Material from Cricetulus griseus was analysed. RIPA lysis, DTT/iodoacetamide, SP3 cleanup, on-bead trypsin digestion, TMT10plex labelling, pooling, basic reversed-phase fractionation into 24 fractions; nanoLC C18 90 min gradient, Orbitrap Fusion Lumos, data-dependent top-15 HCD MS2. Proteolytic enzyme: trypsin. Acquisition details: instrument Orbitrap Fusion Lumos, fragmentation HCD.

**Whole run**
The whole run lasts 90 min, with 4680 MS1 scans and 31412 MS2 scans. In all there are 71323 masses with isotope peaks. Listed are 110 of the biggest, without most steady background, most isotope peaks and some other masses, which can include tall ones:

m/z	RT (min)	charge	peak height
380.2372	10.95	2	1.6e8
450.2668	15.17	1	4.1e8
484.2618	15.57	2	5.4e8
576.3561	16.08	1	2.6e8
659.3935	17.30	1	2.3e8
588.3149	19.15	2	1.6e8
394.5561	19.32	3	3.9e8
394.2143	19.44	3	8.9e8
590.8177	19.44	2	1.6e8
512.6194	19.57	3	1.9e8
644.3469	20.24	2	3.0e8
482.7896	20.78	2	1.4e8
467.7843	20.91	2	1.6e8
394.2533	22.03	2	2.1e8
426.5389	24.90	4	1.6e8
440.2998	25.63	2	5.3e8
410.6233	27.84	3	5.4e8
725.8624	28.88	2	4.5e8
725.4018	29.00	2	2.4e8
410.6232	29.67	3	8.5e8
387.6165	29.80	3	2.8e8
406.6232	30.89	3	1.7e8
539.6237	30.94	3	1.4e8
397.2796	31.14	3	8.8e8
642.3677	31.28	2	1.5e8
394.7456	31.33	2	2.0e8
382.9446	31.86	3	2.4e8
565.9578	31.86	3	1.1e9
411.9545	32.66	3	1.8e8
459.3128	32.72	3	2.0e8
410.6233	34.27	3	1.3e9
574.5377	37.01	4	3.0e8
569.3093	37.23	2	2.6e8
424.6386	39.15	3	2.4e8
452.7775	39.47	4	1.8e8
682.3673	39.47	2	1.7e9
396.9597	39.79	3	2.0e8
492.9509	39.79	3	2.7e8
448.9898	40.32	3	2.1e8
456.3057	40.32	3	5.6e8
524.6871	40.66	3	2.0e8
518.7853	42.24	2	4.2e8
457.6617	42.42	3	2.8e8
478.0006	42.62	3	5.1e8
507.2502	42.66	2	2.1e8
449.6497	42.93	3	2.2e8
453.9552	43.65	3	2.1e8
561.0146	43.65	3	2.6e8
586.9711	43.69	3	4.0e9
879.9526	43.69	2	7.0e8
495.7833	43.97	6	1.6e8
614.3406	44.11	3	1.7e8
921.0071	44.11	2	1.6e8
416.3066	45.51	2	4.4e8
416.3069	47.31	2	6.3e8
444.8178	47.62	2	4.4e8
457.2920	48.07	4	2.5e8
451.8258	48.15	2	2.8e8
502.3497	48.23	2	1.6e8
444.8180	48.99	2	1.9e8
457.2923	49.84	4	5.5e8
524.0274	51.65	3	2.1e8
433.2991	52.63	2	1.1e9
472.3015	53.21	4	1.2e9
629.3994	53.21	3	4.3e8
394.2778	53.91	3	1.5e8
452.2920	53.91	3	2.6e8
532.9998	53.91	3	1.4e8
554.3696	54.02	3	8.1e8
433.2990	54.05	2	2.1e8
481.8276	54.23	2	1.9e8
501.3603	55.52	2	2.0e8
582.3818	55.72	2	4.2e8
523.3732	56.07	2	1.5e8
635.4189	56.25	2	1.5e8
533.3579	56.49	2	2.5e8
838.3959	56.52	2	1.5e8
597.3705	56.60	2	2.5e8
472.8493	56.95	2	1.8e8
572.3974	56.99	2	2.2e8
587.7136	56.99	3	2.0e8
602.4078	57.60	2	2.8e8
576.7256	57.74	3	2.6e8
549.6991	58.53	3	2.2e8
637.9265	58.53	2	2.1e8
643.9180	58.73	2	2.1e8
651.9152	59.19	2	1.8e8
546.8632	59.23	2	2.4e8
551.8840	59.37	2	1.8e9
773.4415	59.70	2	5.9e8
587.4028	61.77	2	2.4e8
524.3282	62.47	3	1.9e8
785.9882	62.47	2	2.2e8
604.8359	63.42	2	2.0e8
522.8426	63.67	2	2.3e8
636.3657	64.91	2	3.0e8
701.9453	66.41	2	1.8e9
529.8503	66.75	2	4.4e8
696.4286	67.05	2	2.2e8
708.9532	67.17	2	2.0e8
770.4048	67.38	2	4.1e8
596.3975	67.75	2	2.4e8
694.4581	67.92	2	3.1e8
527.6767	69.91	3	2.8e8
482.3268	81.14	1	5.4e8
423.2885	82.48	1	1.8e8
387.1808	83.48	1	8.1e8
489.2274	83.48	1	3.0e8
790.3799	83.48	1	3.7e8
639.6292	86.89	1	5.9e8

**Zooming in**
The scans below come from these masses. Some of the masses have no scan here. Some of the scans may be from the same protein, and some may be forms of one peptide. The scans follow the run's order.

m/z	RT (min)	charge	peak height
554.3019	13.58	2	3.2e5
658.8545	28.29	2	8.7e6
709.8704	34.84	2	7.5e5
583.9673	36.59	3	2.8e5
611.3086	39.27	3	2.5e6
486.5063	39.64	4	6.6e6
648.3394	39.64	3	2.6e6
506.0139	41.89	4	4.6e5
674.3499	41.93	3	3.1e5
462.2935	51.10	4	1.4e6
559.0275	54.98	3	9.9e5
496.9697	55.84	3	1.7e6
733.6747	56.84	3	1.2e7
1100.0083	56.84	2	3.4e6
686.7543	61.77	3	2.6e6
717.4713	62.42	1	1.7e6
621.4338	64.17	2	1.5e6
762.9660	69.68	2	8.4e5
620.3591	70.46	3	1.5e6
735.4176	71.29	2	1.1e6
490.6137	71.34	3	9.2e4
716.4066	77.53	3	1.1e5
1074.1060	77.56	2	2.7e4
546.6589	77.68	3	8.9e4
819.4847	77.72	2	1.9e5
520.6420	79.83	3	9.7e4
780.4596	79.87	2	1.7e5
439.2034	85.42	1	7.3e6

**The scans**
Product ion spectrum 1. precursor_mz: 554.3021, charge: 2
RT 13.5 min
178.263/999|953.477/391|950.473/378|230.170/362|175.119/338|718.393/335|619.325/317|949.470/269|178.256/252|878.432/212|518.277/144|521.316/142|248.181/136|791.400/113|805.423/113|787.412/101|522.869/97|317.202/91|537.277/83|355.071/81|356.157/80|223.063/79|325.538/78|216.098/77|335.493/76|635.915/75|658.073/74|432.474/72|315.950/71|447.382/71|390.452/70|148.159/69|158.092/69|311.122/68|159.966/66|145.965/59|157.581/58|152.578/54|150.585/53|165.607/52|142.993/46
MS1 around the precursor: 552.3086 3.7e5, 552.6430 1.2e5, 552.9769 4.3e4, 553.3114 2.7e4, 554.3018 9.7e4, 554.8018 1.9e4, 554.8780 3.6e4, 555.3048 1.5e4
Annotated peaks:
- y(1) +R, 175.119
- y(7), 791.400
- b(1) +[+229.1629]-S, 317.202
- b(3) +SN, 518.277
- b(4) +T, 619.325
- b(5) +V, 718.393
- b(6) +S, 805.423
- y(1)-NH3, 158.092
- b(6)-H2O, 787.412
- intact tag, 230.170
Peptide call: [+229.1629]-SSNTVSQR
Assignment confidence: strong, 85%
Source protein: Transcription factor TFIIIB component B'' homolog isoform X2 (Bdp1, A0A9J7JGX2)

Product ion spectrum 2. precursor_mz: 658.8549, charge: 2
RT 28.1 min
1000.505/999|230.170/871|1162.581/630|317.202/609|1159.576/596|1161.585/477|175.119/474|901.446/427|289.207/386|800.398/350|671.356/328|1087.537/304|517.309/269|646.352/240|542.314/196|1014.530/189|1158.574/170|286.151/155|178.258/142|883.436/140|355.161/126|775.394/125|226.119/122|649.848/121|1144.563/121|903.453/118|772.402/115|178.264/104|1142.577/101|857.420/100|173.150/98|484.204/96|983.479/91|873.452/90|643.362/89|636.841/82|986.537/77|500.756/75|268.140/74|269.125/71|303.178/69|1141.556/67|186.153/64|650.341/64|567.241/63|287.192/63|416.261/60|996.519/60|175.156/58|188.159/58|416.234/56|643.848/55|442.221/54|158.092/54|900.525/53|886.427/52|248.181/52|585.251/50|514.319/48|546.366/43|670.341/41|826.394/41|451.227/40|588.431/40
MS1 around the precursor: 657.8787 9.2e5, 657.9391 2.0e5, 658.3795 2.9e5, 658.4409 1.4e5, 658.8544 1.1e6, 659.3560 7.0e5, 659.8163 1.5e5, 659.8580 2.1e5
Annotated peaks:
- y(1) +R, 175.119
- y(2) +Q, 303.178
- y(3) +L, 416.261
- y(4) +T, 517.309
- y(5) +E, 646.352
- y(6) +E, 775.394
- y(7) +Q, 903.453
- y(8) +P, 1000.505
- y(8)(2+), 500.756
- b(1) +[+229.1629]-S, 317.202
- b(3) +PQ, 542.314
- b(4) +E, 671.356
- b(5) +E, 800.398
- b(6) +T, 901.446
- b(7) +L, 1014.530
- y(1)-NH3, 158.092
- y(2)-NH3, 286.151
- y(7)-NH3, 886.427
- y(8)-NH3, 983.479
- b(6)-H2O, 883.436
- b(7)-H2O, 996.519
- a(1), 289.207
- a(3), 514.319
- a(4), 643.362
- a(5), 772.402
- a(6), 873.452
- a(7), 986.537
- precursor-H2O(2+), 649.848
- precursor-NH3(2+), 650.341
- int. PQ, 226.119
- int. PQE, 355.161
- int. PQEE, 484.204
- int. PQEET, 585.251
- intact tag, 230.170
Peptide call: [+229.1629]-SPQEETLQR
Assignment confidence: very strong, 99%
Source protein: Rho guanine nucleotide exchange factor 2 (Arhgef2, G3HGA3)

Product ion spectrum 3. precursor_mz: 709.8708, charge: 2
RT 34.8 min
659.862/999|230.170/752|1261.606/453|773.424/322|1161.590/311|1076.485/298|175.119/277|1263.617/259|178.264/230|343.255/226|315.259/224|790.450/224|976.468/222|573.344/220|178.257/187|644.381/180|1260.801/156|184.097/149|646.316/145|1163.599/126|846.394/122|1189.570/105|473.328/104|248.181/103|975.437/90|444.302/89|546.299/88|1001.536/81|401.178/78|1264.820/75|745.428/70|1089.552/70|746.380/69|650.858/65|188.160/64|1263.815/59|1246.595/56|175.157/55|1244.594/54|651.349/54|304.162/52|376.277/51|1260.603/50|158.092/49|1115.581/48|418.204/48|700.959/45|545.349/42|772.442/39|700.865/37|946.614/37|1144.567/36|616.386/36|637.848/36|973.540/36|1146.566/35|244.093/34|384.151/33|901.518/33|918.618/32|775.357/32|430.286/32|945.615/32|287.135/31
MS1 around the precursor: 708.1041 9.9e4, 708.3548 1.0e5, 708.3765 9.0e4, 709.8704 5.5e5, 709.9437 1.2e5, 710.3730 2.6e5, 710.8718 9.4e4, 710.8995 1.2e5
Annotated peaks:
- y(1) +R, 175.119
- y(2) +E, 304.162
- y(3) +N, 418.204
- y(4) +K[+100.0160], 646.316
- y(5) +E, 775.357
- y(6) +A, 846.394
- y(7) +E, 975.437
- y(8) +T, 1076.485
- b(1) +[+229.1629]-I, 343.255
- b(2) +T, 444.302
- b(3) +E, 573.344
- b(4) +A, 644.381
- b(5) +E, 773.424
- b(6) +K[+100.0160], 1001.536
- b(7) +N, 1115.581
- y(1)-NH3, 158.092
- y(2)-NH3, 287.135
- y(3)-NH3, 401.178
- a(1), 315.259
- a(3), 545.349
- a(4), 616.386
- a(5), 745.428
- a(6), 973.540
- precursor-H2O(2+), 700.865
- intact tag, 230.170
Peptide call: [+229.1629]-ITEAEK[+100.0160]NER
Assignment confidence: strong, 90%
Source protein: Ezrin (Ezr, G3HWC3)

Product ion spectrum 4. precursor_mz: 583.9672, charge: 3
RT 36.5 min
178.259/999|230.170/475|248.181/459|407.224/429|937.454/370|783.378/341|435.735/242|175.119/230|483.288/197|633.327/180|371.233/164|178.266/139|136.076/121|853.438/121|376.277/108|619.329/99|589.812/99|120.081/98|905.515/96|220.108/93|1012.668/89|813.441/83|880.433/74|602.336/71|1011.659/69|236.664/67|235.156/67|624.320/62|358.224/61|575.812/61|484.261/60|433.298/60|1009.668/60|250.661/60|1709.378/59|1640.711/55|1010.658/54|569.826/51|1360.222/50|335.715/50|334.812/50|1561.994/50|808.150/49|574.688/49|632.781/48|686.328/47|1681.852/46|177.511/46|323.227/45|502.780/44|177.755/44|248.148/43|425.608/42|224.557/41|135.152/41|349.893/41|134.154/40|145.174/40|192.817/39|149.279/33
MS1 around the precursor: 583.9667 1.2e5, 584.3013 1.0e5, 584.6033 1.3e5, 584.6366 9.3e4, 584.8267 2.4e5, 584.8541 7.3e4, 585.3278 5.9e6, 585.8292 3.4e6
Annotated peaks:
- y(1) +R, 175.119
- y(5), 686.328
- y(6) +P, 783.378
- y(7) +P, 880.433
- y(8) +G, 937.454
- b(2)(2+) +[+229.1629]-NR, 250.661
- b(5) +PTD, 813.441
- b(5)(2+), 407.224
- b(6)(2+) +G, 435.735
- b(7)(2+) +P, 484.261
- b(9)(2+) +PN, 589.812
- b(10)(2+) +S, 633.327
- b(2)-NH3, 483.288
- b(6)-NH3, 853.438
- b(10)-H2O(2+), 624.320
- immonium F, 120.081
- immonium Y, 136.076
- intact tag, 230.170
Peptide call: [+229.1629]-NRPTDGPPNSFYR
Assignment confidence: very strong, 99%
Source protein: non-specific serine/threonine protein kinase (I79_007123, G3H9P3)

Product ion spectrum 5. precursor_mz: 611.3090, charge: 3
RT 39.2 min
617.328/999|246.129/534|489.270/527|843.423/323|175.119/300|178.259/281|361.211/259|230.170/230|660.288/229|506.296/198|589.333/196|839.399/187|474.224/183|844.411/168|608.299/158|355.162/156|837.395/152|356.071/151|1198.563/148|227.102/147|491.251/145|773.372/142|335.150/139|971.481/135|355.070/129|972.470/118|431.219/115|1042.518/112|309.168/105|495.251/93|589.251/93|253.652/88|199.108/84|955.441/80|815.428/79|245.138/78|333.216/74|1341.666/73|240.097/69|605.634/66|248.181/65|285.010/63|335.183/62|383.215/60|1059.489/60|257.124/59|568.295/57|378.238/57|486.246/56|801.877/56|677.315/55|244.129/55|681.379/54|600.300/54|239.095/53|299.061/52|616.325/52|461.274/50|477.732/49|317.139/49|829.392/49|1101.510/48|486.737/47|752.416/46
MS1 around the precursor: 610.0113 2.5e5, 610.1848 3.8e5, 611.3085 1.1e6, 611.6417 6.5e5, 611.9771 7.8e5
Annotated peaks:
- y(1) +R, 175.119
- y(3) +C[+57.0215]R, 491.251
- y(3)(2+), 246.129
- y(5) +AD, 677.315
- y(7)(2+) +AL, 431.219
- y(8)(2+) +Q, 495.251
- y(10)(2+) +PE, 608.299
- b(1) +[+229.1629]-M, 361.211
- b(2) +Q, 489.270
- b(3) +Q, 617.328
- b(5) +PE, 843.423
- b(6) +Q, 971.481
- b(7) +A, 1042.518
- b(10) +LAD, 1341.666
- y(3)-NH3, 474.224
- y(4)-NH3, 589.251
- y(5)-NH3, 660.288
- y(6)-NH3, 773.372
- y(7)-NH3, 844.411
- y(8)-NH3, 972.470
- y(8)-H2O(2+), 486.246
- y(8)-NH3(2+), 486.737
- y(9)-NH3, 1101.510
- y(10)-NH3, 1198.563
- b(3)-NH3, 600.300
- a(1), 333.216
- a(2), 461.274
- a(3), 589.333
- a(5), 815.428
- precursor-NH3(3+), 605.634
- int. PE-CO, 199.108
- int. PE, 227.102
- int. QQ, 257.124
- int. C[+57.0215]R, 317.139
- int. QPE, 355.162
- intact tag, 230.170
Peptide call: [+229.1629]-MQQPEQALADC[+57.0215]RR
Assignment confidence: very strong, 99%
Source protein: E3 ubiquitin-protein ligase CHIP (A0A8C2MRQ3)

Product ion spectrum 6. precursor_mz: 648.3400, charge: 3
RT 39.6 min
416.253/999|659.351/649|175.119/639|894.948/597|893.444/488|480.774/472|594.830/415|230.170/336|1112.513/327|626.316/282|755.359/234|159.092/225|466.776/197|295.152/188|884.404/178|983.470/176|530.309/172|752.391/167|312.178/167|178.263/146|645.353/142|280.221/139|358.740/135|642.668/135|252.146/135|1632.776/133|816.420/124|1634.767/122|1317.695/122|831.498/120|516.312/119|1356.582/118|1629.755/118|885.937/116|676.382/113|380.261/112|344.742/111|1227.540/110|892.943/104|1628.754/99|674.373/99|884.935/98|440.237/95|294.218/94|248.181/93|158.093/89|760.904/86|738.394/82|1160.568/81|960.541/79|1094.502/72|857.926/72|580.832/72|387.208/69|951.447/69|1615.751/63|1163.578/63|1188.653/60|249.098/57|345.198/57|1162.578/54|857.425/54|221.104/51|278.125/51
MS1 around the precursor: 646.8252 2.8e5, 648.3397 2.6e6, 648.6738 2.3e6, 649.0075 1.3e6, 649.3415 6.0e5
Annotated peaks:
- y(1) +R, 175.119
- y(2) +H, 312.178
- y(3) +Q, 440.237
- y(4) +W, 626.316
- y(5) +E, 755.359
- y(6) +E, 884.404
- y(7) +V, 983.470
- y(8) +E, 1112.513
- y(9) +D, 1227.540
- y(10) +E, 1356.582
- b(1)(2+) +[+229.1629]-K[+229.1629], 294.218
- b(2)(2+) +E, 358.740
- b(3) +D, 831.498
- b(3)(2+), 416.253
- b(4) +E, 960.541
- b(4)(2+), 480.774
- b(5)(2+) +V, 530.309
- b(6) +E, 1188.653
- b(6)(2+), 594.830
- b(7) +E, 1317.695
- b(7)(2+), 659.351
- b(8)(2+) +W, 752.391
- b(9)(2+) +Q, 816.420
- y(1)-NH3, 158.093
- y(2)-NH3, 295.152
- y(8)-H2O, 1094.502
- precursor-NH3(3+), 642.668
- immonium W, 159.092
- intact tag, 230.170
Peptide call: [+229.1629]-K[+229.1629]EDEVEEWQHR
Assignment confidence: very strong, 99%
Source protein: Ezrin (Ezr, G3HWC3)

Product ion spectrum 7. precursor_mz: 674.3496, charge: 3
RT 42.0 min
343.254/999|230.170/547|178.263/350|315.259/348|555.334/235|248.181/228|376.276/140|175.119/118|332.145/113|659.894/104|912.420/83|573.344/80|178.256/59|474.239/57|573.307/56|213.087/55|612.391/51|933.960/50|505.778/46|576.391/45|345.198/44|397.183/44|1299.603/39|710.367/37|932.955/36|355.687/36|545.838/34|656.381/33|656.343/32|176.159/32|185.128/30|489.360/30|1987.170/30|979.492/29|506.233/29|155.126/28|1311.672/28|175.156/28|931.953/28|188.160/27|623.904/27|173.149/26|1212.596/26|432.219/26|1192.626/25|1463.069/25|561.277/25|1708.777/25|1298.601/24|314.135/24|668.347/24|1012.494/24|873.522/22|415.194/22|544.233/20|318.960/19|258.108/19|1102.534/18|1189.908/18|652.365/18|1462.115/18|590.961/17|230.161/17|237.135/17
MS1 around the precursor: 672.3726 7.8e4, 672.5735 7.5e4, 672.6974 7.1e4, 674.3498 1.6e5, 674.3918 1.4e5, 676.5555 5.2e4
Annotated peaks:
- y(1) +R, 175.119
- y(6)(2+), 505.778
- y(8) +SD, 1212.596
- y(9) +V, 1311.672
- y(9)(2+), 656.343
- b(1) +[+229.1629]-D, 345.198
- b(2) +E, 474.239
- b(3) +V, 573.307
- b(4) +H, 710.367
- b(4)(2+), 355.687
- precursor-H2O(3+), 668.347
- intact tag, 230.170
Peptide call: [+229.1629]-DEVHVSDEFSK[+229.1629]DR
Assignment confidence: strong, 90%
Source protein: Reticulon (Rtn4, A0A9J7J7W4)

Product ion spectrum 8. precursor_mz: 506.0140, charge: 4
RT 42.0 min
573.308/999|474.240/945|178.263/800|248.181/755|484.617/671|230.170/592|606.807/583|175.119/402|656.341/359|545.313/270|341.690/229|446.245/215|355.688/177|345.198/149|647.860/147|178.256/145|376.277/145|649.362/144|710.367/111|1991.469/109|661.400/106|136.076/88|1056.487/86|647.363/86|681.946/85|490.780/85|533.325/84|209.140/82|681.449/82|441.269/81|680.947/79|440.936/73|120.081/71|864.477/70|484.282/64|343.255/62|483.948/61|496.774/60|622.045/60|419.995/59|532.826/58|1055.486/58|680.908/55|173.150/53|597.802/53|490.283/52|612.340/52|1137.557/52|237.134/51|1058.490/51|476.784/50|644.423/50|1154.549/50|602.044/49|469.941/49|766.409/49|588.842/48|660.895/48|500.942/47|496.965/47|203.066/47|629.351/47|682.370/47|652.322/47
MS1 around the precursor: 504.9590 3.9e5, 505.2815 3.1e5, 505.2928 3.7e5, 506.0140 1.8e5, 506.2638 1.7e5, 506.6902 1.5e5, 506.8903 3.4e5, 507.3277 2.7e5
Same neutral mass as scan 7, in a different charge state and at about the same time. The peaks in common include scan 7's b(1), b(2), b(3), b(4), b(4)(2+), y(1) and y(9)(2+).
Annotated peaks:
- y(1) +R, 175.119
- y(8)(2+), 606.807
- y(9)(2+) +V, 656.341
- b(1) +[+229.1629]-D, 345.198
- b(2) +E, 474.240
- b(3) +V, 573.308
- b(4) +H, 710.367
- b(4)(2+), 355.688
- y(5)-NH3, 864.477
- y(6)-H2O(2+), 496.774
- y(8)-H2O(2+), 597.802
- a(2), 446.245
- a(3), 545.313
- a(4), 682.370
- int. SD, 203.066
- int. VH-CO, 209.140
- int. VH, 237.134
- immonium F, 120.081
- intact tag, 230.170
Peptide call: [+229.1629]-DEVHVSDEFSK[+229.1629]DR
Assignment confidence: very strong, 99%
Source protein: Reticulon (Rtn4, A0A9J7J7W4)

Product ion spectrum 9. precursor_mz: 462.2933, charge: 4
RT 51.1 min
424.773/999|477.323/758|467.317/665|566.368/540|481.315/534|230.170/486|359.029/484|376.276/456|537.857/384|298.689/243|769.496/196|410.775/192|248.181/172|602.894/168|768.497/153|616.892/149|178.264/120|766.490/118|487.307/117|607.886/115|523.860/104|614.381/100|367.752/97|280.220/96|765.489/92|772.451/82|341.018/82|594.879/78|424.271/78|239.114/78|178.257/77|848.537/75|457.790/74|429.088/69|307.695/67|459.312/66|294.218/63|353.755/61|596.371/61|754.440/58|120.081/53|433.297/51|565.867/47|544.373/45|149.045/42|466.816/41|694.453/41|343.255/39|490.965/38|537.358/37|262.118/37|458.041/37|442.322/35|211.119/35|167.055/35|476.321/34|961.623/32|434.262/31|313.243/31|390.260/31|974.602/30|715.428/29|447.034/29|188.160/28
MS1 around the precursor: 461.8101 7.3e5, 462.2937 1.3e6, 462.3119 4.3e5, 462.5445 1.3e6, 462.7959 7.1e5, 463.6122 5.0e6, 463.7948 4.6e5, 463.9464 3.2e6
Annotated peaks:
- y(1) +K[+229.1629], 376.276
- y(2) +T, 477.323
- y(3) +H, 614.381
- y(3)(2+), 307.695
- y(4) +T, 715.428
- y(5) +G, 772.451
- b(1)(2+) +[+229.1629]-K[+229.1629], 294.218
- b(2)(2+) +F, 367.752
- b(3) +N, 848.537
- b(3)(2+), 424.773
- b(4) +I, 961.623
- b(4)(2+), 481.315
- b(5)(2+) +L, 537.857
- b(6)(2+) +G, 566.368
- b(7)(2+) +T, 616.892
- b(9)(3+) +HT, 490.965
- y(2)-H2O, 459.312
- y(3)-H2O, 596.371
- y(3)-H2O(2+), 298.689
- y(5)-H2O, 754.440
- y(6)-H2O(2+), 434.262
- b(7)-H2O(2+), 607.886
- precursor-H2O(4+), 457.790
- precursor-NH3(4+), 458.041
- int. TH-CO, 211.119
- int. TH, 239.114
- int. FN, 262.118
- immonium F, 120.081
- intact tag, 230.170
Peptide call: [+229.1629]-K[+229.1629]FNILGTHTK[+229.1629]
Assignment confidence: very strong, 99%
Source protein: Signal transducer and activator of transcription (Stat1, G3I9F9)

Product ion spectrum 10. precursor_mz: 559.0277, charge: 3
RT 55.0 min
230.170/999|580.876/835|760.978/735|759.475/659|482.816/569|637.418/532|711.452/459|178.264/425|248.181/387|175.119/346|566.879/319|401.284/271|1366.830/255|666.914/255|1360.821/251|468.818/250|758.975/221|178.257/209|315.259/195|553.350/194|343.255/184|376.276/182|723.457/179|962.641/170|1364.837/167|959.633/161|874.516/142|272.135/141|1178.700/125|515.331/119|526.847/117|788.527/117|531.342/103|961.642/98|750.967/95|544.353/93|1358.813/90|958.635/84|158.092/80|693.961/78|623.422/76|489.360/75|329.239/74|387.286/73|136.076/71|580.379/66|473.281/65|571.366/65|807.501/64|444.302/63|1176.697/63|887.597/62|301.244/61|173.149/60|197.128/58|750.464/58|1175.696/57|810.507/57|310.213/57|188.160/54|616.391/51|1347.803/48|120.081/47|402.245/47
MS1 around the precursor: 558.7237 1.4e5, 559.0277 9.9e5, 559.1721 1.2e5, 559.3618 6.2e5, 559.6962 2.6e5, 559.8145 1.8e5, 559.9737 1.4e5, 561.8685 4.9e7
Annotated peaks:
- y(1) +R, 175.119
- y(3) +IN, 402.245
- y(4) +L, 515.331
- y(6) +PV, 711.452
- y(7) +Y, 874.516
- y(8)(2+) +K[+229.1629], 616.391
- y(9)(2+) +T, 666.914
- b(1) +[+229.1629]-I, 343.255
- b(2) +T, 444.302
- b(3)(2+) +K[+229.1629], 401.284
- b(4)(2+) +Y, 482.816
- b(5)(2+) +P, 531.342
- b(6)(2+) +V, 580.876
- b(7)(2+) +L, 637.418
- b(8)(2+) +I, 693.961
- y(1)-NH3, 158.092
- y(2)-NH3, 272.135
- a(1), 315.259
- precursor-NH3(3+), 553.350
- int. PVL, 310.213
- immonium Y, 136.076
- intact tag, 230.170
Peptide call: [+229.1629]-ITK[+229.1629]YPVLINR
Assignment confidence: very strong, 99%
Source protein: Rho guanine nucleotide exchange factor 2 (Arhgef2, G3HGA3)

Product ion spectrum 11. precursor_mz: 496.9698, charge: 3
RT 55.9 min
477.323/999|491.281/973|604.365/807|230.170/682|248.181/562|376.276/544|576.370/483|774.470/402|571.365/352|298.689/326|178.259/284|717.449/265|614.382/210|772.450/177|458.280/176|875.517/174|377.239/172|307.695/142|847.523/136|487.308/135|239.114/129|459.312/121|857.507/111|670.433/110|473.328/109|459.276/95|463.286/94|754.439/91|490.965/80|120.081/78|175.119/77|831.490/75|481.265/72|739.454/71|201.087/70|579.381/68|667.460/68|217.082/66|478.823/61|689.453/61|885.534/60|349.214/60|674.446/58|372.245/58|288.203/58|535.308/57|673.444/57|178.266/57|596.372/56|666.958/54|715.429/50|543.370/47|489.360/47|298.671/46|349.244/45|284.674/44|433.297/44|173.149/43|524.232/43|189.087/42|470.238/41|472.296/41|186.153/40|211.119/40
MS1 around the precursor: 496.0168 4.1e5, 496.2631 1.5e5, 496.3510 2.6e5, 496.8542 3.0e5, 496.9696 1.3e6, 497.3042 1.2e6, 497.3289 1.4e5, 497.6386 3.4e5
Against scan 9, this peptide measures about 357.26 Da lighter. Recurring here: that scan's y(1), y(2), y(3), y(3)(2+), y(4) and y(5). Shifted by that mass: scan 9's b(3) to 491.281 (b(2) here), b(4) to 604.365 (b(3) here).
Annotated peaks:
- y(1) +K[+229.1629], 376.276
- y(2) +T, 477.323
- y(3) +H, 614.382
- y(3)(2+), 307.695
- y(4) +T, 715.429
- y(5) +G, 772.450
- y(6) +L, 885.534
- b(1) +[+229.1629]-F, 377.239
- b(2) +N, 491.281
- b(3) +I, 604.365
- b(4) +L, 717.449
- b(5) +G, 774.470
- b(6) +T, 875.517
- y(2)-H2O, 459.312
- y(3)-H2O, 596.372
- y(3)-H2O(2+), 298.689
- y(4)-H2O(2+), 349.214
- y(5)-H2O, 754.439
- b(6)-H2O, 857.507
- a(1), 349.244
- a(2), 463.286
- a(3), 576.370
- a(4), 689.453
- a(6), 847.523
- precursor-H2O(3+), 490.965
- int. TH-CO, 211.119
- int. TH, 239.114
- immonium F, 120.081
- intact tag, 230.170
Peptide call: [+229.1629]-FNILGTHTK[+229.1629]
Assignment confidence: very strong, 99%
Source protein: Signal transducer and activator of transcription (Stat1, G3I9F9)

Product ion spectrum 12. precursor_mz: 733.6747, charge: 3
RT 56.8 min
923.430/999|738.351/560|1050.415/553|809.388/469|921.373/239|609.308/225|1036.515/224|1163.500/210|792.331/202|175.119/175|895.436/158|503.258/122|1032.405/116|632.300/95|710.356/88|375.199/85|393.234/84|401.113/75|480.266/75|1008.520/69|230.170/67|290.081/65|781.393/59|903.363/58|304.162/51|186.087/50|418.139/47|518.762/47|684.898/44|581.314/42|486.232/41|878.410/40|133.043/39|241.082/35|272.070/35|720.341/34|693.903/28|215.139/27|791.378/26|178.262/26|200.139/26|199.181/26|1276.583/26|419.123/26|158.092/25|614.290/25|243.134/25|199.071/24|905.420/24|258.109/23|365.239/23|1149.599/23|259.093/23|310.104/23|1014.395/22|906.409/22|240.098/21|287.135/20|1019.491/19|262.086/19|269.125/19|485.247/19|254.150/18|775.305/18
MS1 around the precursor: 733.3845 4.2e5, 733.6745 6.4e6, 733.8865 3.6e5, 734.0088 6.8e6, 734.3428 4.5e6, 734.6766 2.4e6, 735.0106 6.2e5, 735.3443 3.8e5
Annotated peaks:
- y(1) +R, 175.119
- y(2) +E, 304.162
- y(3) +A, 375.199
- y(4) +Q, 503.258
- y(5) +E, 632.300
- y(6) +C[+57.0215], 792.331
- y(7) +E, 921.373
- y(8) +E, 1050.415
- y(9) +I, 1163.500
- y(10) +L, 1276.583
- b(1) +[+229.1629]-Y, 393.234
- b(2) +S, 480.266
- b(3) +E, 609.308
- b(4) +E, 738.351
- b(5) +A, 809.388
- b(6) +N, 923.430
- b(7) +L, 1036.515
- b(8) +I, 1149.599
- y(1)-NH3, 158.092
- y(2)-NH3, 287.135
- y(4)-H2O, 485.247
- y(4)-NH3, 486.232
- y(5)-H2O, 614.290
- y(6)-NH3, 775.305
- y(7)-H2O, 903.363
- y(8)-H2O, 1032.405
- b(4)-H2O, 720.341
- b(5)-H2O, 791.378
- b(6)-H2O, 905.420
- b(6)-NH3, 906.409
- b(7)-NH3, 1019.491
- a(1), 365.239
- a(3), 581.314
- a(4), 710.356
- a(5), 781.393
- a(6), 895.436
- a(7), 1008.520
- int. AN, 186.087
- int. IE-CO, 215.139
- int. EQ-H2O, 240.098
- int. EE-H2O, 241.082
- int. IE, 243.134
- int. EQ, 258.109
- int. EE, 259.093
- int. EC[+57.0215]-CO, 262.086
- int. EC[+57.0215]-H2O, 272.070
- int. EC[+57.0215], 290.081
- int. EEC[+57.0215]-H2O, 401.113
- int. C[+57.0215]EQ, 418.139
- int. EEC[+57.0215], 419.123
- immonium C(cam), 133.043
- intact tag, 230.170
Peptide call: [+229.1629]-YSEEANLIEEC[+57.0215]EQAER
Assignment confidence: very strong, 99%
Source protein: ERO1-like protein alpha (Ero1a, A0A8C2LW91)

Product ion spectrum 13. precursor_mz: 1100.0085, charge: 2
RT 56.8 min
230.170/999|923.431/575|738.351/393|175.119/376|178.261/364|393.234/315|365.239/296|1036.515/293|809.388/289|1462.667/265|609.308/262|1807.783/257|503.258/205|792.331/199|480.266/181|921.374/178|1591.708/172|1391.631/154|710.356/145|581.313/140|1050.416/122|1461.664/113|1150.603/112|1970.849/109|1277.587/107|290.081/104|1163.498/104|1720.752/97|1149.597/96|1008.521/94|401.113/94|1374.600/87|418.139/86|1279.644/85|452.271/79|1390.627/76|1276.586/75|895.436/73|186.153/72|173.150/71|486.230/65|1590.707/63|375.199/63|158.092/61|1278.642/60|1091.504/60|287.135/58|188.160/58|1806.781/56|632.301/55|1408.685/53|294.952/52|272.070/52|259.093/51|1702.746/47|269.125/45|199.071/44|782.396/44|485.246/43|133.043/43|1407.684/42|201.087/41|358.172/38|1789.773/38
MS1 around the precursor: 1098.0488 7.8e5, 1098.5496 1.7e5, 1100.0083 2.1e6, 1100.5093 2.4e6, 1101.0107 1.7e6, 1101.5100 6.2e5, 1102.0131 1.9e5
Same neutral mass as scan 12, at another charge and at about the same time. Recurring here: scan 12's y(3), y(4), y(5), y(6), y(7), y(8), y(9) and y(10).
Annotated peaks:
- y(1) +R, 175.119
- y(3) +AE, 375.199
- y(4) +Q, 503.258
- y(5) +E, 632.301
- y(6) +C[+57.0215], 792.331
- y(7) +E, 921.374
- y(8) +E, 1050.416
- y(9) +I, 1163.498
- y(10) +L, 1276.586
- y(11) +N, 1390.627
- y(12) +A, 1461.664
- y(13) +E, 1590.707
- y(15) +SE, 1806.781
- b(1) +[+229.1629]-Y, 393.234
- b(2) +S, 480.266
- b(3) +E, 609.308
- b(4) +E, 738.351
- b(5) +A, 809.388
- b(6) +N, 923.431
- b(7) +L, 1036.515
- b(8) +I, 1149.597
- b(9) +E, 1278.642
- b(10) +E, 1407.684
- y(1)-NH3, 158.092
- y(2)-NH3, 287.135
- y(3)-NH3, 358.172
- y(4)-H2O, 485.246
- y(4)-NH3, 486.230
- b(13)-NH3, 1807.783
- a(1), 365.239
- a(2), 452.271
- a(3), 581.313
- a(4), 710.356
- a(6), 895.436
- a(7), 1008.521
- precursor-NH3(2+), 1091.504
- int. EA, 201.087
- int. EE, 259.093
- int. EC[+57.0215]-H2O, 272.070
- int. EC[+57.0215], 290.081
- int. C[+57.0215]EQ, 418.139
- immonium C(cam), 133.043
- intact tag, 230.170
- b(8) iso1, 1150.603
- y(10) iso1, 1277.587
- b(9) iso1, 1279.644
- b(10) iso1, 1408.685
Peptide call: [+229.1629]-YSEEANLIEEC[+57.0215]EQAER
Assignment confidence: very strong, 99%
Source protein: ERO1-like protein alpha (Ero1a, A0A8C2LW91)

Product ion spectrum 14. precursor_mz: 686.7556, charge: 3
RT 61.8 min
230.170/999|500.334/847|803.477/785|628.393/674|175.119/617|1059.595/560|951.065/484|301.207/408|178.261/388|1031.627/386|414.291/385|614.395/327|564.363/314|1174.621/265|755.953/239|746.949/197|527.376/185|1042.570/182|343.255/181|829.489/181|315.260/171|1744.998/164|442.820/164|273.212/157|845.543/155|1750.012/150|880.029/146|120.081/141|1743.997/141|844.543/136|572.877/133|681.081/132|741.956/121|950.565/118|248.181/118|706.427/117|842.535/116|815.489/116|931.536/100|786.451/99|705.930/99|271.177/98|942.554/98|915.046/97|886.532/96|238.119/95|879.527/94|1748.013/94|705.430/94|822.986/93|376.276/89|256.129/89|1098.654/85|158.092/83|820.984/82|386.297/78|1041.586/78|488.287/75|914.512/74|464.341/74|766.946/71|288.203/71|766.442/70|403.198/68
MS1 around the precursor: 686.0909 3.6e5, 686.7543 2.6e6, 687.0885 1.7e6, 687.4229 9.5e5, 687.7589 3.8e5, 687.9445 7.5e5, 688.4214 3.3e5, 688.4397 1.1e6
Annotated peaks:
- y(1) +R, 175.119
- y(2) +L, 288.203
- y(6), 706.427
- y(7) +P, 803.477
- y(8) +Q, 931.536
- y(9) +Q, 1059.595
- y(10) +D, 1174.621
- y(11)(2+) +K[+229.1629], 766.442
- y(12)(2+) +L, 822.986
- y(13)(2+) +L, 879.527
- b(1) +[+229.1629]-A, 301.207
- b(2) +L, 414.291
- b(3) +L, 527.376
- b(4)(2+) +K[+229.1629], 442.820
- b(5)(2+) +D, 500.334
- b(6)(2+) +Q, 564.363
- b(7)(2+) +Q, 628.393
- b(9)(2+) +PG, 705.430
- b(10)(2+) +T, 755.953
- b(11)(2+) +F, 829.489
- y(1)-NH3, 158.092
- y(2)-NH3, 271.177
- y(7)-NH3, 786.451
- y(8)-NH3, 914.512
- y(9)-H2O, 1041.586
- y(9)-NH3, 1042.570
- b(10)-H2O(2+), 746.949
- a(1), 273.212
- a(2), 386.297
- precursor-NH3(3+), 681.081
- int. PGT-H2O, 238.119
- int. PGT, 256.129
- int. PGTF, 403.198
- immonium F, 120.081
- intact tag, 230.170
- b(9)(2+) iso1, 705.930
- y(11)(2+) iso1, 766.946
- y(13)(2+) iso1, 880.029
Peptide call: [+229.1629]-ALLK[+229.1629]DQQPGTFLLR
Assignment confidence: very strong, 99%
Source protein: Signal transducer and activator of transcription (Stat1, G3I9F9)

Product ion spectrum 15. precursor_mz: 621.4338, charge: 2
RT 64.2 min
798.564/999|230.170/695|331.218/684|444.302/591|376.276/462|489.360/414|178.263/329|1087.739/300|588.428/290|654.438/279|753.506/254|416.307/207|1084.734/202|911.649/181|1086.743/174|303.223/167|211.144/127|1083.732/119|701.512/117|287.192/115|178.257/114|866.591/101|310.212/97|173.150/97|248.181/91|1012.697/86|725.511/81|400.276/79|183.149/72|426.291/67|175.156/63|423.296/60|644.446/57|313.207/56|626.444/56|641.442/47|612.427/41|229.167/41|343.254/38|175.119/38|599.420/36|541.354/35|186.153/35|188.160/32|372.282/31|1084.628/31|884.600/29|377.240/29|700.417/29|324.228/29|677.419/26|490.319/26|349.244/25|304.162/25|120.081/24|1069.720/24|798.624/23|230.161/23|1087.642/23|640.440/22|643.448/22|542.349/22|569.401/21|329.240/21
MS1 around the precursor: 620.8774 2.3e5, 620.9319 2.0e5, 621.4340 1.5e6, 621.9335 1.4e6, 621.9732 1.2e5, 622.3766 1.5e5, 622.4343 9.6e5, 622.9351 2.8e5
Annotated peaks:
- y(1) +K[+229.1629], 376.276
- y(2) +L, 489.360
- y(3) +V, 588.428
- y(4) +L, 701.512
- y(5) +P, 798.564
- y(6) +L, 911.649
- b(1) +[+229.1629]-T, 331.218
- b(2) +L, 444.302
- b(3) +P, 541.354
- b(4) +L, 654.438
- b(5) +V, 753.506
- b(6) +L, 866.591
- b(2)-H2O, 426.291
- a(1), 303.223
- a(2), 416.307
- a(4), 626.444
- a(5), 725.511
- precursor-H2O(2+), 612.427
- int. LP-CO, 183.149
- int. LP, 211.144
- int. PLV, 310.212
- int. LPL, 324.228
- int. LPLV, 423.296
- intact tag, 230.170
Peptide call: [+229.1629]-TLPLVLK[+229.1629]
Assignment confidence: very strong, 99%
Source protein: PHD finger protein 21A isoform X2 (Phf21a, A0A9J7KAK7)

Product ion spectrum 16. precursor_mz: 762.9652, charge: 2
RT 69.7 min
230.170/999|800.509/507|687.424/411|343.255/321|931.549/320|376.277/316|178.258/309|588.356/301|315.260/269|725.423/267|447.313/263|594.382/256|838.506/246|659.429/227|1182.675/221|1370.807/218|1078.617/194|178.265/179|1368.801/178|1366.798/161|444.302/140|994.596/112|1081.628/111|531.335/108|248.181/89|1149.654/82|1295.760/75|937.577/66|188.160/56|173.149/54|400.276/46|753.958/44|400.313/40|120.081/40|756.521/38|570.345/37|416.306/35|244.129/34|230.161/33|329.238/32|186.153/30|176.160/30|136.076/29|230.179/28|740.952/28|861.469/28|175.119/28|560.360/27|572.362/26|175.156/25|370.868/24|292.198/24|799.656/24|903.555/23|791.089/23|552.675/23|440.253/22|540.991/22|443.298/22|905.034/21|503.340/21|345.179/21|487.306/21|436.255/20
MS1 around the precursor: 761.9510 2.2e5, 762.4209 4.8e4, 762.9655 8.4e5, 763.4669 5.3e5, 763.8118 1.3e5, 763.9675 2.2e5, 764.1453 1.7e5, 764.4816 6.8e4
Annotated peaks:
- y(1) +K[+229.1629], 376.277
- y(2) +A, 447.313
- y(3) +F, 594.382
- y(4) +M, 725.423
- y(5) +L, 838.506
- y(6) +V, 937.577
- y(7) +G, 994.596
- y(8) +S, 1081.628
- y(9) +T, 1182.675
- b(1) +[+229.1629]-L, 343.255
- b(2) +T, 444.302
- b(3) +S, 531.335
- b(4) +G, 588.356
- b(5) +V, 687.424
- b(6) +L, 800.509
- b(7) +M, 931.549
- b(8) +F, 1078.617
- b(9) +A, 1149.654
- b(4)-H2O, 570.345
- a(1), 315.260
- a(2), 416.306
- a(3), 503.340
- a(4), 560.360
- a(5), 659.429
- a(7), 903.555
- precursor-H2O(2+), 753.958
- int. SGV, 244.129
- int. TSGV, 345.179
- immonium F, 120.081
- intact tag, 230.170
Peptide call: [+229.1629]-LTSGVLMFAK[+229.1629]
Assignment confidence: very strong, 99%
Source protein: Pseudouridylate synthase RPUSD2 (I79_016219, G3HYS7)

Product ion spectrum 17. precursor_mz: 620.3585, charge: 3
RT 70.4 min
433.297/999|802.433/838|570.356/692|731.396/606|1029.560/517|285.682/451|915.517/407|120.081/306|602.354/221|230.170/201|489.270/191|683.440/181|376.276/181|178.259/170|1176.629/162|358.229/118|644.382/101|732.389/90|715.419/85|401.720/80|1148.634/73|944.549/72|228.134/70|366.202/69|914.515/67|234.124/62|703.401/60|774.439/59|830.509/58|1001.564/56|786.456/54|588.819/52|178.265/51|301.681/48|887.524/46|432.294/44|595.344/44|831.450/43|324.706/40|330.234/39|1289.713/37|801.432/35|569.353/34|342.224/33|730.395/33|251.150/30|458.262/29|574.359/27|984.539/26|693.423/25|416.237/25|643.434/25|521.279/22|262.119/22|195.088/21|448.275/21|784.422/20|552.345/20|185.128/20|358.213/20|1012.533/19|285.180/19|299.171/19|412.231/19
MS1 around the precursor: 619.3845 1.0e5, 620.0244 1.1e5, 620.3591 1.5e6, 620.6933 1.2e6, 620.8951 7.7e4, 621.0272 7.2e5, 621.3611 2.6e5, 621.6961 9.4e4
Annotated peaks:
- y(1) +K[+229.1629], 376.276
- y(2) +G, 433.297
- y(3) +H, 570.356
- y(3)(2+), 285.682
- y(4) +L, 683.440
- y(4)(2+), 342.224
- y(5) +F, 830.509
- y(6) +N, 944.549
- b(1) +[+229.1629]-Q, 358.229
- b(2) +M, 489.270
- b(3) +L, 602.354
- b(4) +E, 731.396
- b(5) +A, 802.433
- b(6) +L, 915.517
- b(7) +N, 1029.560
- b(8) +F, 1176.629
- b(9) +L, 1289.713
- y(3)-H2O, 552.345
- b(5)-H2O, 784.422
- b(7)-NH3, 1012.533
- a(1), 330.234
- a(3), 574.359
- a(4), 703.401
- a(5), 774.439
- a(6), 887.524
- a(7), 1001.564
- a(8), 1148.634
- int. AL, 185.128
- int. HG, 195.088
- int. LN, 228.134
- int. NF-CO, 234.124
- int. LH, 251.150
- int. NF, 262.119
- int. ALN, 299.171
- immonium F, 120.081
- intact tag, 230.170
Peptide call: [+229.1629]-QMLEALNFLHGK[+229.1629]
Assignment confidence: very strong, 99%
Source protein: non-specific serine/threonine protein kinase (I79_007123, G3H9P3)

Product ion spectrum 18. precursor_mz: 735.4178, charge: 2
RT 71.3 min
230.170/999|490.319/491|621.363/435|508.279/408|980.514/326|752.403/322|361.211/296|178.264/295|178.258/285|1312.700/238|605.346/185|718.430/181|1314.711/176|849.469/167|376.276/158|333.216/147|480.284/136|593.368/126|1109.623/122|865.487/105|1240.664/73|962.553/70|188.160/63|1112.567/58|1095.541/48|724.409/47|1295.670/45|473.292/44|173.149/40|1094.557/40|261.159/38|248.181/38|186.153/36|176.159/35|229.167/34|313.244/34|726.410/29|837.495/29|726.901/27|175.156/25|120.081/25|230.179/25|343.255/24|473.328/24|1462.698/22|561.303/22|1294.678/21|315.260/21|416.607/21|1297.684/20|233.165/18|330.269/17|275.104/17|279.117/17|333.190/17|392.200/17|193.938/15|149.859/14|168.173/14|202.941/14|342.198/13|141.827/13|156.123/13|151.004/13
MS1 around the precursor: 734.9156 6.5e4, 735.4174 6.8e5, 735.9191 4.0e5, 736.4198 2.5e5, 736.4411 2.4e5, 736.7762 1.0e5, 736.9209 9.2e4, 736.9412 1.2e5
Annotated peaks:
- y(1) +K[+229.1629], 376.276
- y(2) +N, 490.319
- y(3) +D, 605.346
- y(4) +L, 718.430
- y(5) +M, 849.469
- y(6) +L, 962.553
- y(7) +F, 1109.623
- b(1) +[+229.1629]-M, 361.211
- b(2) +F, 508.279
- b(3) +L, 621.363
- b(4) +M, 752.403
- b(5) +L, 865.487
- b(6) +D, 980.514
- b(7) +N, 1094.557
- y(2)-NH3, 473.292
- a(1), 333.216
- a(2), 480.284
- a(3), 593.368
- a(4), 724.409
- a(5), 837.495
- precursor-H2O(2+), 726.410
- precursor-NH3(2+), 726.901
- int. FL-CO, 233.165
- int. FL, 261.159
- int. FLM, 392.200
- immonium F, 120.081
- intact tag, 230.170
Peptide call: [+229.1629]-MFLMLDNK[+229.1629]
Assignment confidence: very strong, 99%
Source protein: Signal transducer and activator of transcription (Stat1, G3I9F9)

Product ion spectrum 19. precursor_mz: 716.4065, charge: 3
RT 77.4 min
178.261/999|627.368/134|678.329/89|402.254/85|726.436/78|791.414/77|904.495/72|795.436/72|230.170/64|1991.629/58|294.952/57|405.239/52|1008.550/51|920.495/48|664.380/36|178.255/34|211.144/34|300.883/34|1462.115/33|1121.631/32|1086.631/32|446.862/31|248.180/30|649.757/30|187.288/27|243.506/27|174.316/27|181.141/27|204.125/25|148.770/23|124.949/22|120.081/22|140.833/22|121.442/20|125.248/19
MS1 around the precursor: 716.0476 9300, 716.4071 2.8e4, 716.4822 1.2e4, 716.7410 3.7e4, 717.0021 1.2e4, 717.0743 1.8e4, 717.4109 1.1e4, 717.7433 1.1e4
Annotated peaks:
- y(7), 795.436
- y(9) +NV, 1008.550
- y(10) +L, 1121.631
- b(2) +[+229.1629]-AT, 402.254
- b(4) +PQ, 627.368
- b(5) +V, 726.436
- immonium F, 120.081
- intact tag, 230.170
Peptide call: [+229.1629]-ATPQVTQALNVLTTTFGR
Assignment confidence: strong, 90%
Source protein: Integrator complex assembly factor BRAT1 (Brat1, A0A8C2MC77)

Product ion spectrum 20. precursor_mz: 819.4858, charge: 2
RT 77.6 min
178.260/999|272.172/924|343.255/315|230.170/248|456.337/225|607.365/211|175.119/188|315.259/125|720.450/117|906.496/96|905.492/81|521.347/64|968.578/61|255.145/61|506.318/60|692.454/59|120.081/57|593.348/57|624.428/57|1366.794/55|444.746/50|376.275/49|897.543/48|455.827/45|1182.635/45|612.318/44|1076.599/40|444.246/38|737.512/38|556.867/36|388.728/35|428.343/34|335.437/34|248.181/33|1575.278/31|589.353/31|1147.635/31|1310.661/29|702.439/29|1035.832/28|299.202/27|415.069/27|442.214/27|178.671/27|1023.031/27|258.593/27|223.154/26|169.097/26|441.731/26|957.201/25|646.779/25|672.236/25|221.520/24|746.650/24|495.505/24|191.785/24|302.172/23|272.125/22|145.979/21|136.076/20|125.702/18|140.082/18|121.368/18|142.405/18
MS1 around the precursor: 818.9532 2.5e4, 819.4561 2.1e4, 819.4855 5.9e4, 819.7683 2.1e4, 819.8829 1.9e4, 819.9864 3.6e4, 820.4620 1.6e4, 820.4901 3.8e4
Annotated peaks:
- y(1) +R, 175.119
- y(2) +P, 272.172
- y(11), 1182.635
- b(1) +[+229.1629]-L, 343.255
- b(2) +L, 456.337
- b(4) +PA, 624.428
- b(5) +L, 737.512
- b(6) +C[+57.0215], 897.543
- b(7) +A, 968.578
- b(11), 1366.794
- y(2)-NH3, 255.145
- a(1), 315.259
- a(2), 428.343
- int. PA, 169.097
- int. PALC[+57.0215], 442.214
- int. PALC[+57.0215]AV, 612.318
- intact tag, 230.170
Peptide call: [+229.1629]-LLPALC[+57.0215]AVLADPR
Assignment confidence: very strong, 99%
Source protein: Integrator complex assembly factor BRAT1 (Brat1, A0A8C2MC77)

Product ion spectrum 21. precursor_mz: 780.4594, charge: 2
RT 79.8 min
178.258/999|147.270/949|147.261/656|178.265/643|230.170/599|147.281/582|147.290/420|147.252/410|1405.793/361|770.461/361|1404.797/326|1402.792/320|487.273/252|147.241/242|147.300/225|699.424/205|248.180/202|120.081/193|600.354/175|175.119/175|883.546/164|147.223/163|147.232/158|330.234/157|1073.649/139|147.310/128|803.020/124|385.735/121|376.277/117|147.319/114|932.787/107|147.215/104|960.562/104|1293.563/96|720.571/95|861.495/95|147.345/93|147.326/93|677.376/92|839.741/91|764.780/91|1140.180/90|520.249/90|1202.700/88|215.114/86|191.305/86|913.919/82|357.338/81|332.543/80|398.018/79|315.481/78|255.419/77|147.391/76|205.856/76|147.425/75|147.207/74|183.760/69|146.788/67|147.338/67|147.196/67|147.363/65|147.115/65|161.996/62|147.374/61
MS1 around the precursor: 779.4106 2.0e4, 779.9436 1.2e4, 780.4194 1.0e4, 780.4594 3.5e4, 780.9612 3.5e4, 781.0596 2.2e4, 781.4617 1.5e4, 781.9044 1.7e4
Annotated peaks:
- y(1) +R, 175.119
- y(6), 677.376
- y(8) +AL, 861.495
- y(9) +V, 960.562
- y(10) +I, 1073.649
- y(11) +E, 1202.700
- b(2) +[+229.1629]-QE, 487.273
- b(3) +I, 600.354
- b(4) +V, 699.424
- b(5) +A, 770.461
- b(6) +L, 883.546
- y(2)-NH3, 215.114
- a(1), 330.234
- immonium F, 120.081
- intact tag, 230.170
Peptide call: [+229.1629]-QEIVALLNAFGR
Assignment confidence: very strong, 99%
Source protein: a variant or close relative of ERO1-like protein alpha (Ero1a, A0A8C2LW91)

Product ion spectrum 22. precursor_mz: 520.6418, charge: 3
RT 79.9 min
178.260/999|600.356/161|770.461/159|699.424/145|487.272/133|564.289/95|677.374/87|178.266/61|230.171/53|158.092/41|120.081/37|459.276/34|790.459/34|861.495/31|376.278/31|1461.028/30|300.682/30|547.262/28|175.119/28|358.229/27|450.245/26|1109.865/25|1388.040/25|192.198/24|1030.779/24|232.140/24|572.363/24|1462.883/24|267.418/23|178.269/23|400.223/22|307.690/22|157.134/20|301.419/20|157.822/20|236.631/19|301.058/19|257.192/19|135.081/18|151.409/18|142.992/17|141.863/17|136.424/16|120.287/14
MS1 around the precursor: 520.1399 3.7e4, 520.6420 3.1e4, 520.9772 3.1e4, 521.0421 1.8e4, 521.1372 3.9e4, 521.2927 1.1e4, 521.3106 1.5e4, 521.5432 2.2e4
Same neutral mass as scan 21, at another charge and at about the same time. Recurring here: scan 21's b(2), b(3), b(4), b(5), y(1), y(6) and y(8).
Annotated peaks:
- y(1) +R, 175.119
- y(2) +G, 232.140
- y(4) +AF, 450.245
- y(5) +N, 564.289
- y(6) +L, 677.374
- y(7) +L, 790.459
- y(8) +A, 861.495
- b(1) +[+229.1629]-Q, 358.229
- b(2) +E, 487.272
- b(3) +I, 600.356
- b(4) +V, 699.424
- b(5) +A, 770.461
- y(1)-NH3, 158.092
- y(5)-NH3, 547.262
- a(2), 459.276
- a(3), 572.363
- immonium F, 120.081
- intact tag, 230.171
Peptide call: [+229.1629]-QEIVALLNAFGR
Assignment confidence: very strong, 99%
Source protein: a variant or close relative of ERO1-like protein alpha (Ero1a, A0A8C2LW91)

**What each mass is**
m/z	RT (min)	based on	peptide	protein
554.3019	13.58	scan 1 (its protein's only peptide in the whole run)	[+229.1629]-SSNTVSQR	Bdp1 (rests on one peptide)
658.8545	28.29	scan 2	[+229.1629]-SPQEETLQR	Arhgef2
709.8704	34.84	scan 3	[+229.1629]-ITEAEK[+100.0160]NER	Ezr
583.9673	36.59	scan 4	[+229.1629]-NRPTDGPPNSFYR	non-specific serine/threonine protein kinase (G3H9P3)
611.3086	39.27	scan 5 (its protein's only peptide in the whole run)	[+229.1629]-MQQPEQALADC[+57.0215]RR	E3 ubiquitin-protein ligase CHIP (A0A8C2MRQ3) (rests on one peptide)
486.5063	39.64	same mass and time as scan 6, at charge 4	[+229.1629]-K[+229.1629]EDEVEEWQHR	Ezr
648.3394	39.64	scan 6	[+229.1629]-K[+229.1629]EDEVEEWQHR	Ezr
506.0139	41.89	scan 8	[+229.1629]-DEVHVSDEFSK[+229.1629]DR	Rtn4
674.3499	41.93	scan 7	[+229.1629]-DEVHVSDEFSK[+229.1629]DR	Rtn4
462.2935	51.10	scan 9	[+229.1629]-K[+229.1629]FNILGTHTK[+229.1629]	Stat1
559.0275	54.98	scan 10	[+229.1629]-ITK[+229.1629]YPVLINR	Arhgef2
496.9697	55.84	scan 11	[+229.1629]-FNILGTHTK[+229.1629]	Stat1
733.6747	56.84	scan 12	[+229.1629]-YSEEANLIEEC[+57.0215]EQAER	Ero1a
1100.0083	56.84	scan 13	[+229.1629]-YSEEANLIEEC[+57.0215]EQAER	Ero1a
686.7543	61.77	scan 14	[+229.1629]-ALLK[+229.1629]DQQPGTFLLR	Stat1
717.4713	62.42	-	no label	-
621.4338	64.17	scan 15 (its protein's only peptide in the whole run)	[+229.1629]-TLPLVLK[+229.1629]	Phf21a (rests on one peptide)
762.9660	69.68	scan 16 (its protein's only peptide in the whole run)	[+229.1629]-LTSGVLMFAK[+229.1629]	Pseudouridylate synthase RPUSD2 (G3HYS7) (rests on one peptide)
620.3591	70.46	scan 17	[+229.1629]-QMLEALNFLHGK[+229.1629]	non-specific serine/threonine protein kinase (G3H9P3)
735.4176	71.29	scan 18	[+229.1629]-MFLMLDNK[+229.1629]	Stat1
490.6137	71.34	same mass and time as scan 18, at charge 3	[+229.1629]-MFLMLDNK[+229.1629]	Stat1
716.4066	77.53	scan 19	[+229.1629]-ATPQVTQALNVLTTTFGR	Brat1
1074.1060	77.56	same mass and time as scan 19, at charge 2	[+229.1629]-ATPQVTQALNVLTTTFGR	Brat1
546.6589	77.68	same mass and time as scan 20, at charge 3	[+229.1629]-LLPALC[+57.0215]AVLADPR	Brat1
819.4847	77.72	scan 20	[+229.1629]-LLPALC[+57.0215]AVLADPR	Brat1
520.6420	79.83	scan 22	[+229.1629]-QEIVALLNAFGR	a variant or close relative of Ero1a
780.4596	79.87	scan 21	[+229.1629]-QEIVALLNAFGR	a variant or close relative of Ero1a
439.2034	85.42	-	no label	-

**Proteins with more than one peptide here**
- Scans 2 and 10: 2 peptides of Rho guanine nucleotide exchange factor 2 (Arhgef2, G3HGA3). These scans cover residues 437-446 and 778-786 of its 1031 residues.
- Scans 3 and 6: 2 peptides of Ezrin (Ezr, G3HWC3). These scans cover residues 438-448 and 518-526 of its 586 residues.
- Scans 4 and 17: 2 peptides of non-specific serine/threonine protein kinase (I79_007123, G3H9P3). These scans cover residues 140-151 and 968-980 of its 1359 residues.
- Scans 9, 11, 14 and 18: 4 peptides of Signal transducer and activator of transcription (Stat1, G3I9F9). These scans cover residues 202-209, 379-388 and 589-602 of its 749 residues.
- Scans 12, 13, 21 and 22: 2 peptides of ERO1-like protein alpha (Ero1a, A0A8C2LW91) or of its close relatives.
- Scans 19 and 20: 2 peptides of Integrator complex assembly factor BRAT1 (Brat1, A0A8C2MC77). These scans cover residues 32-44 and 234-251 of its 846 residues.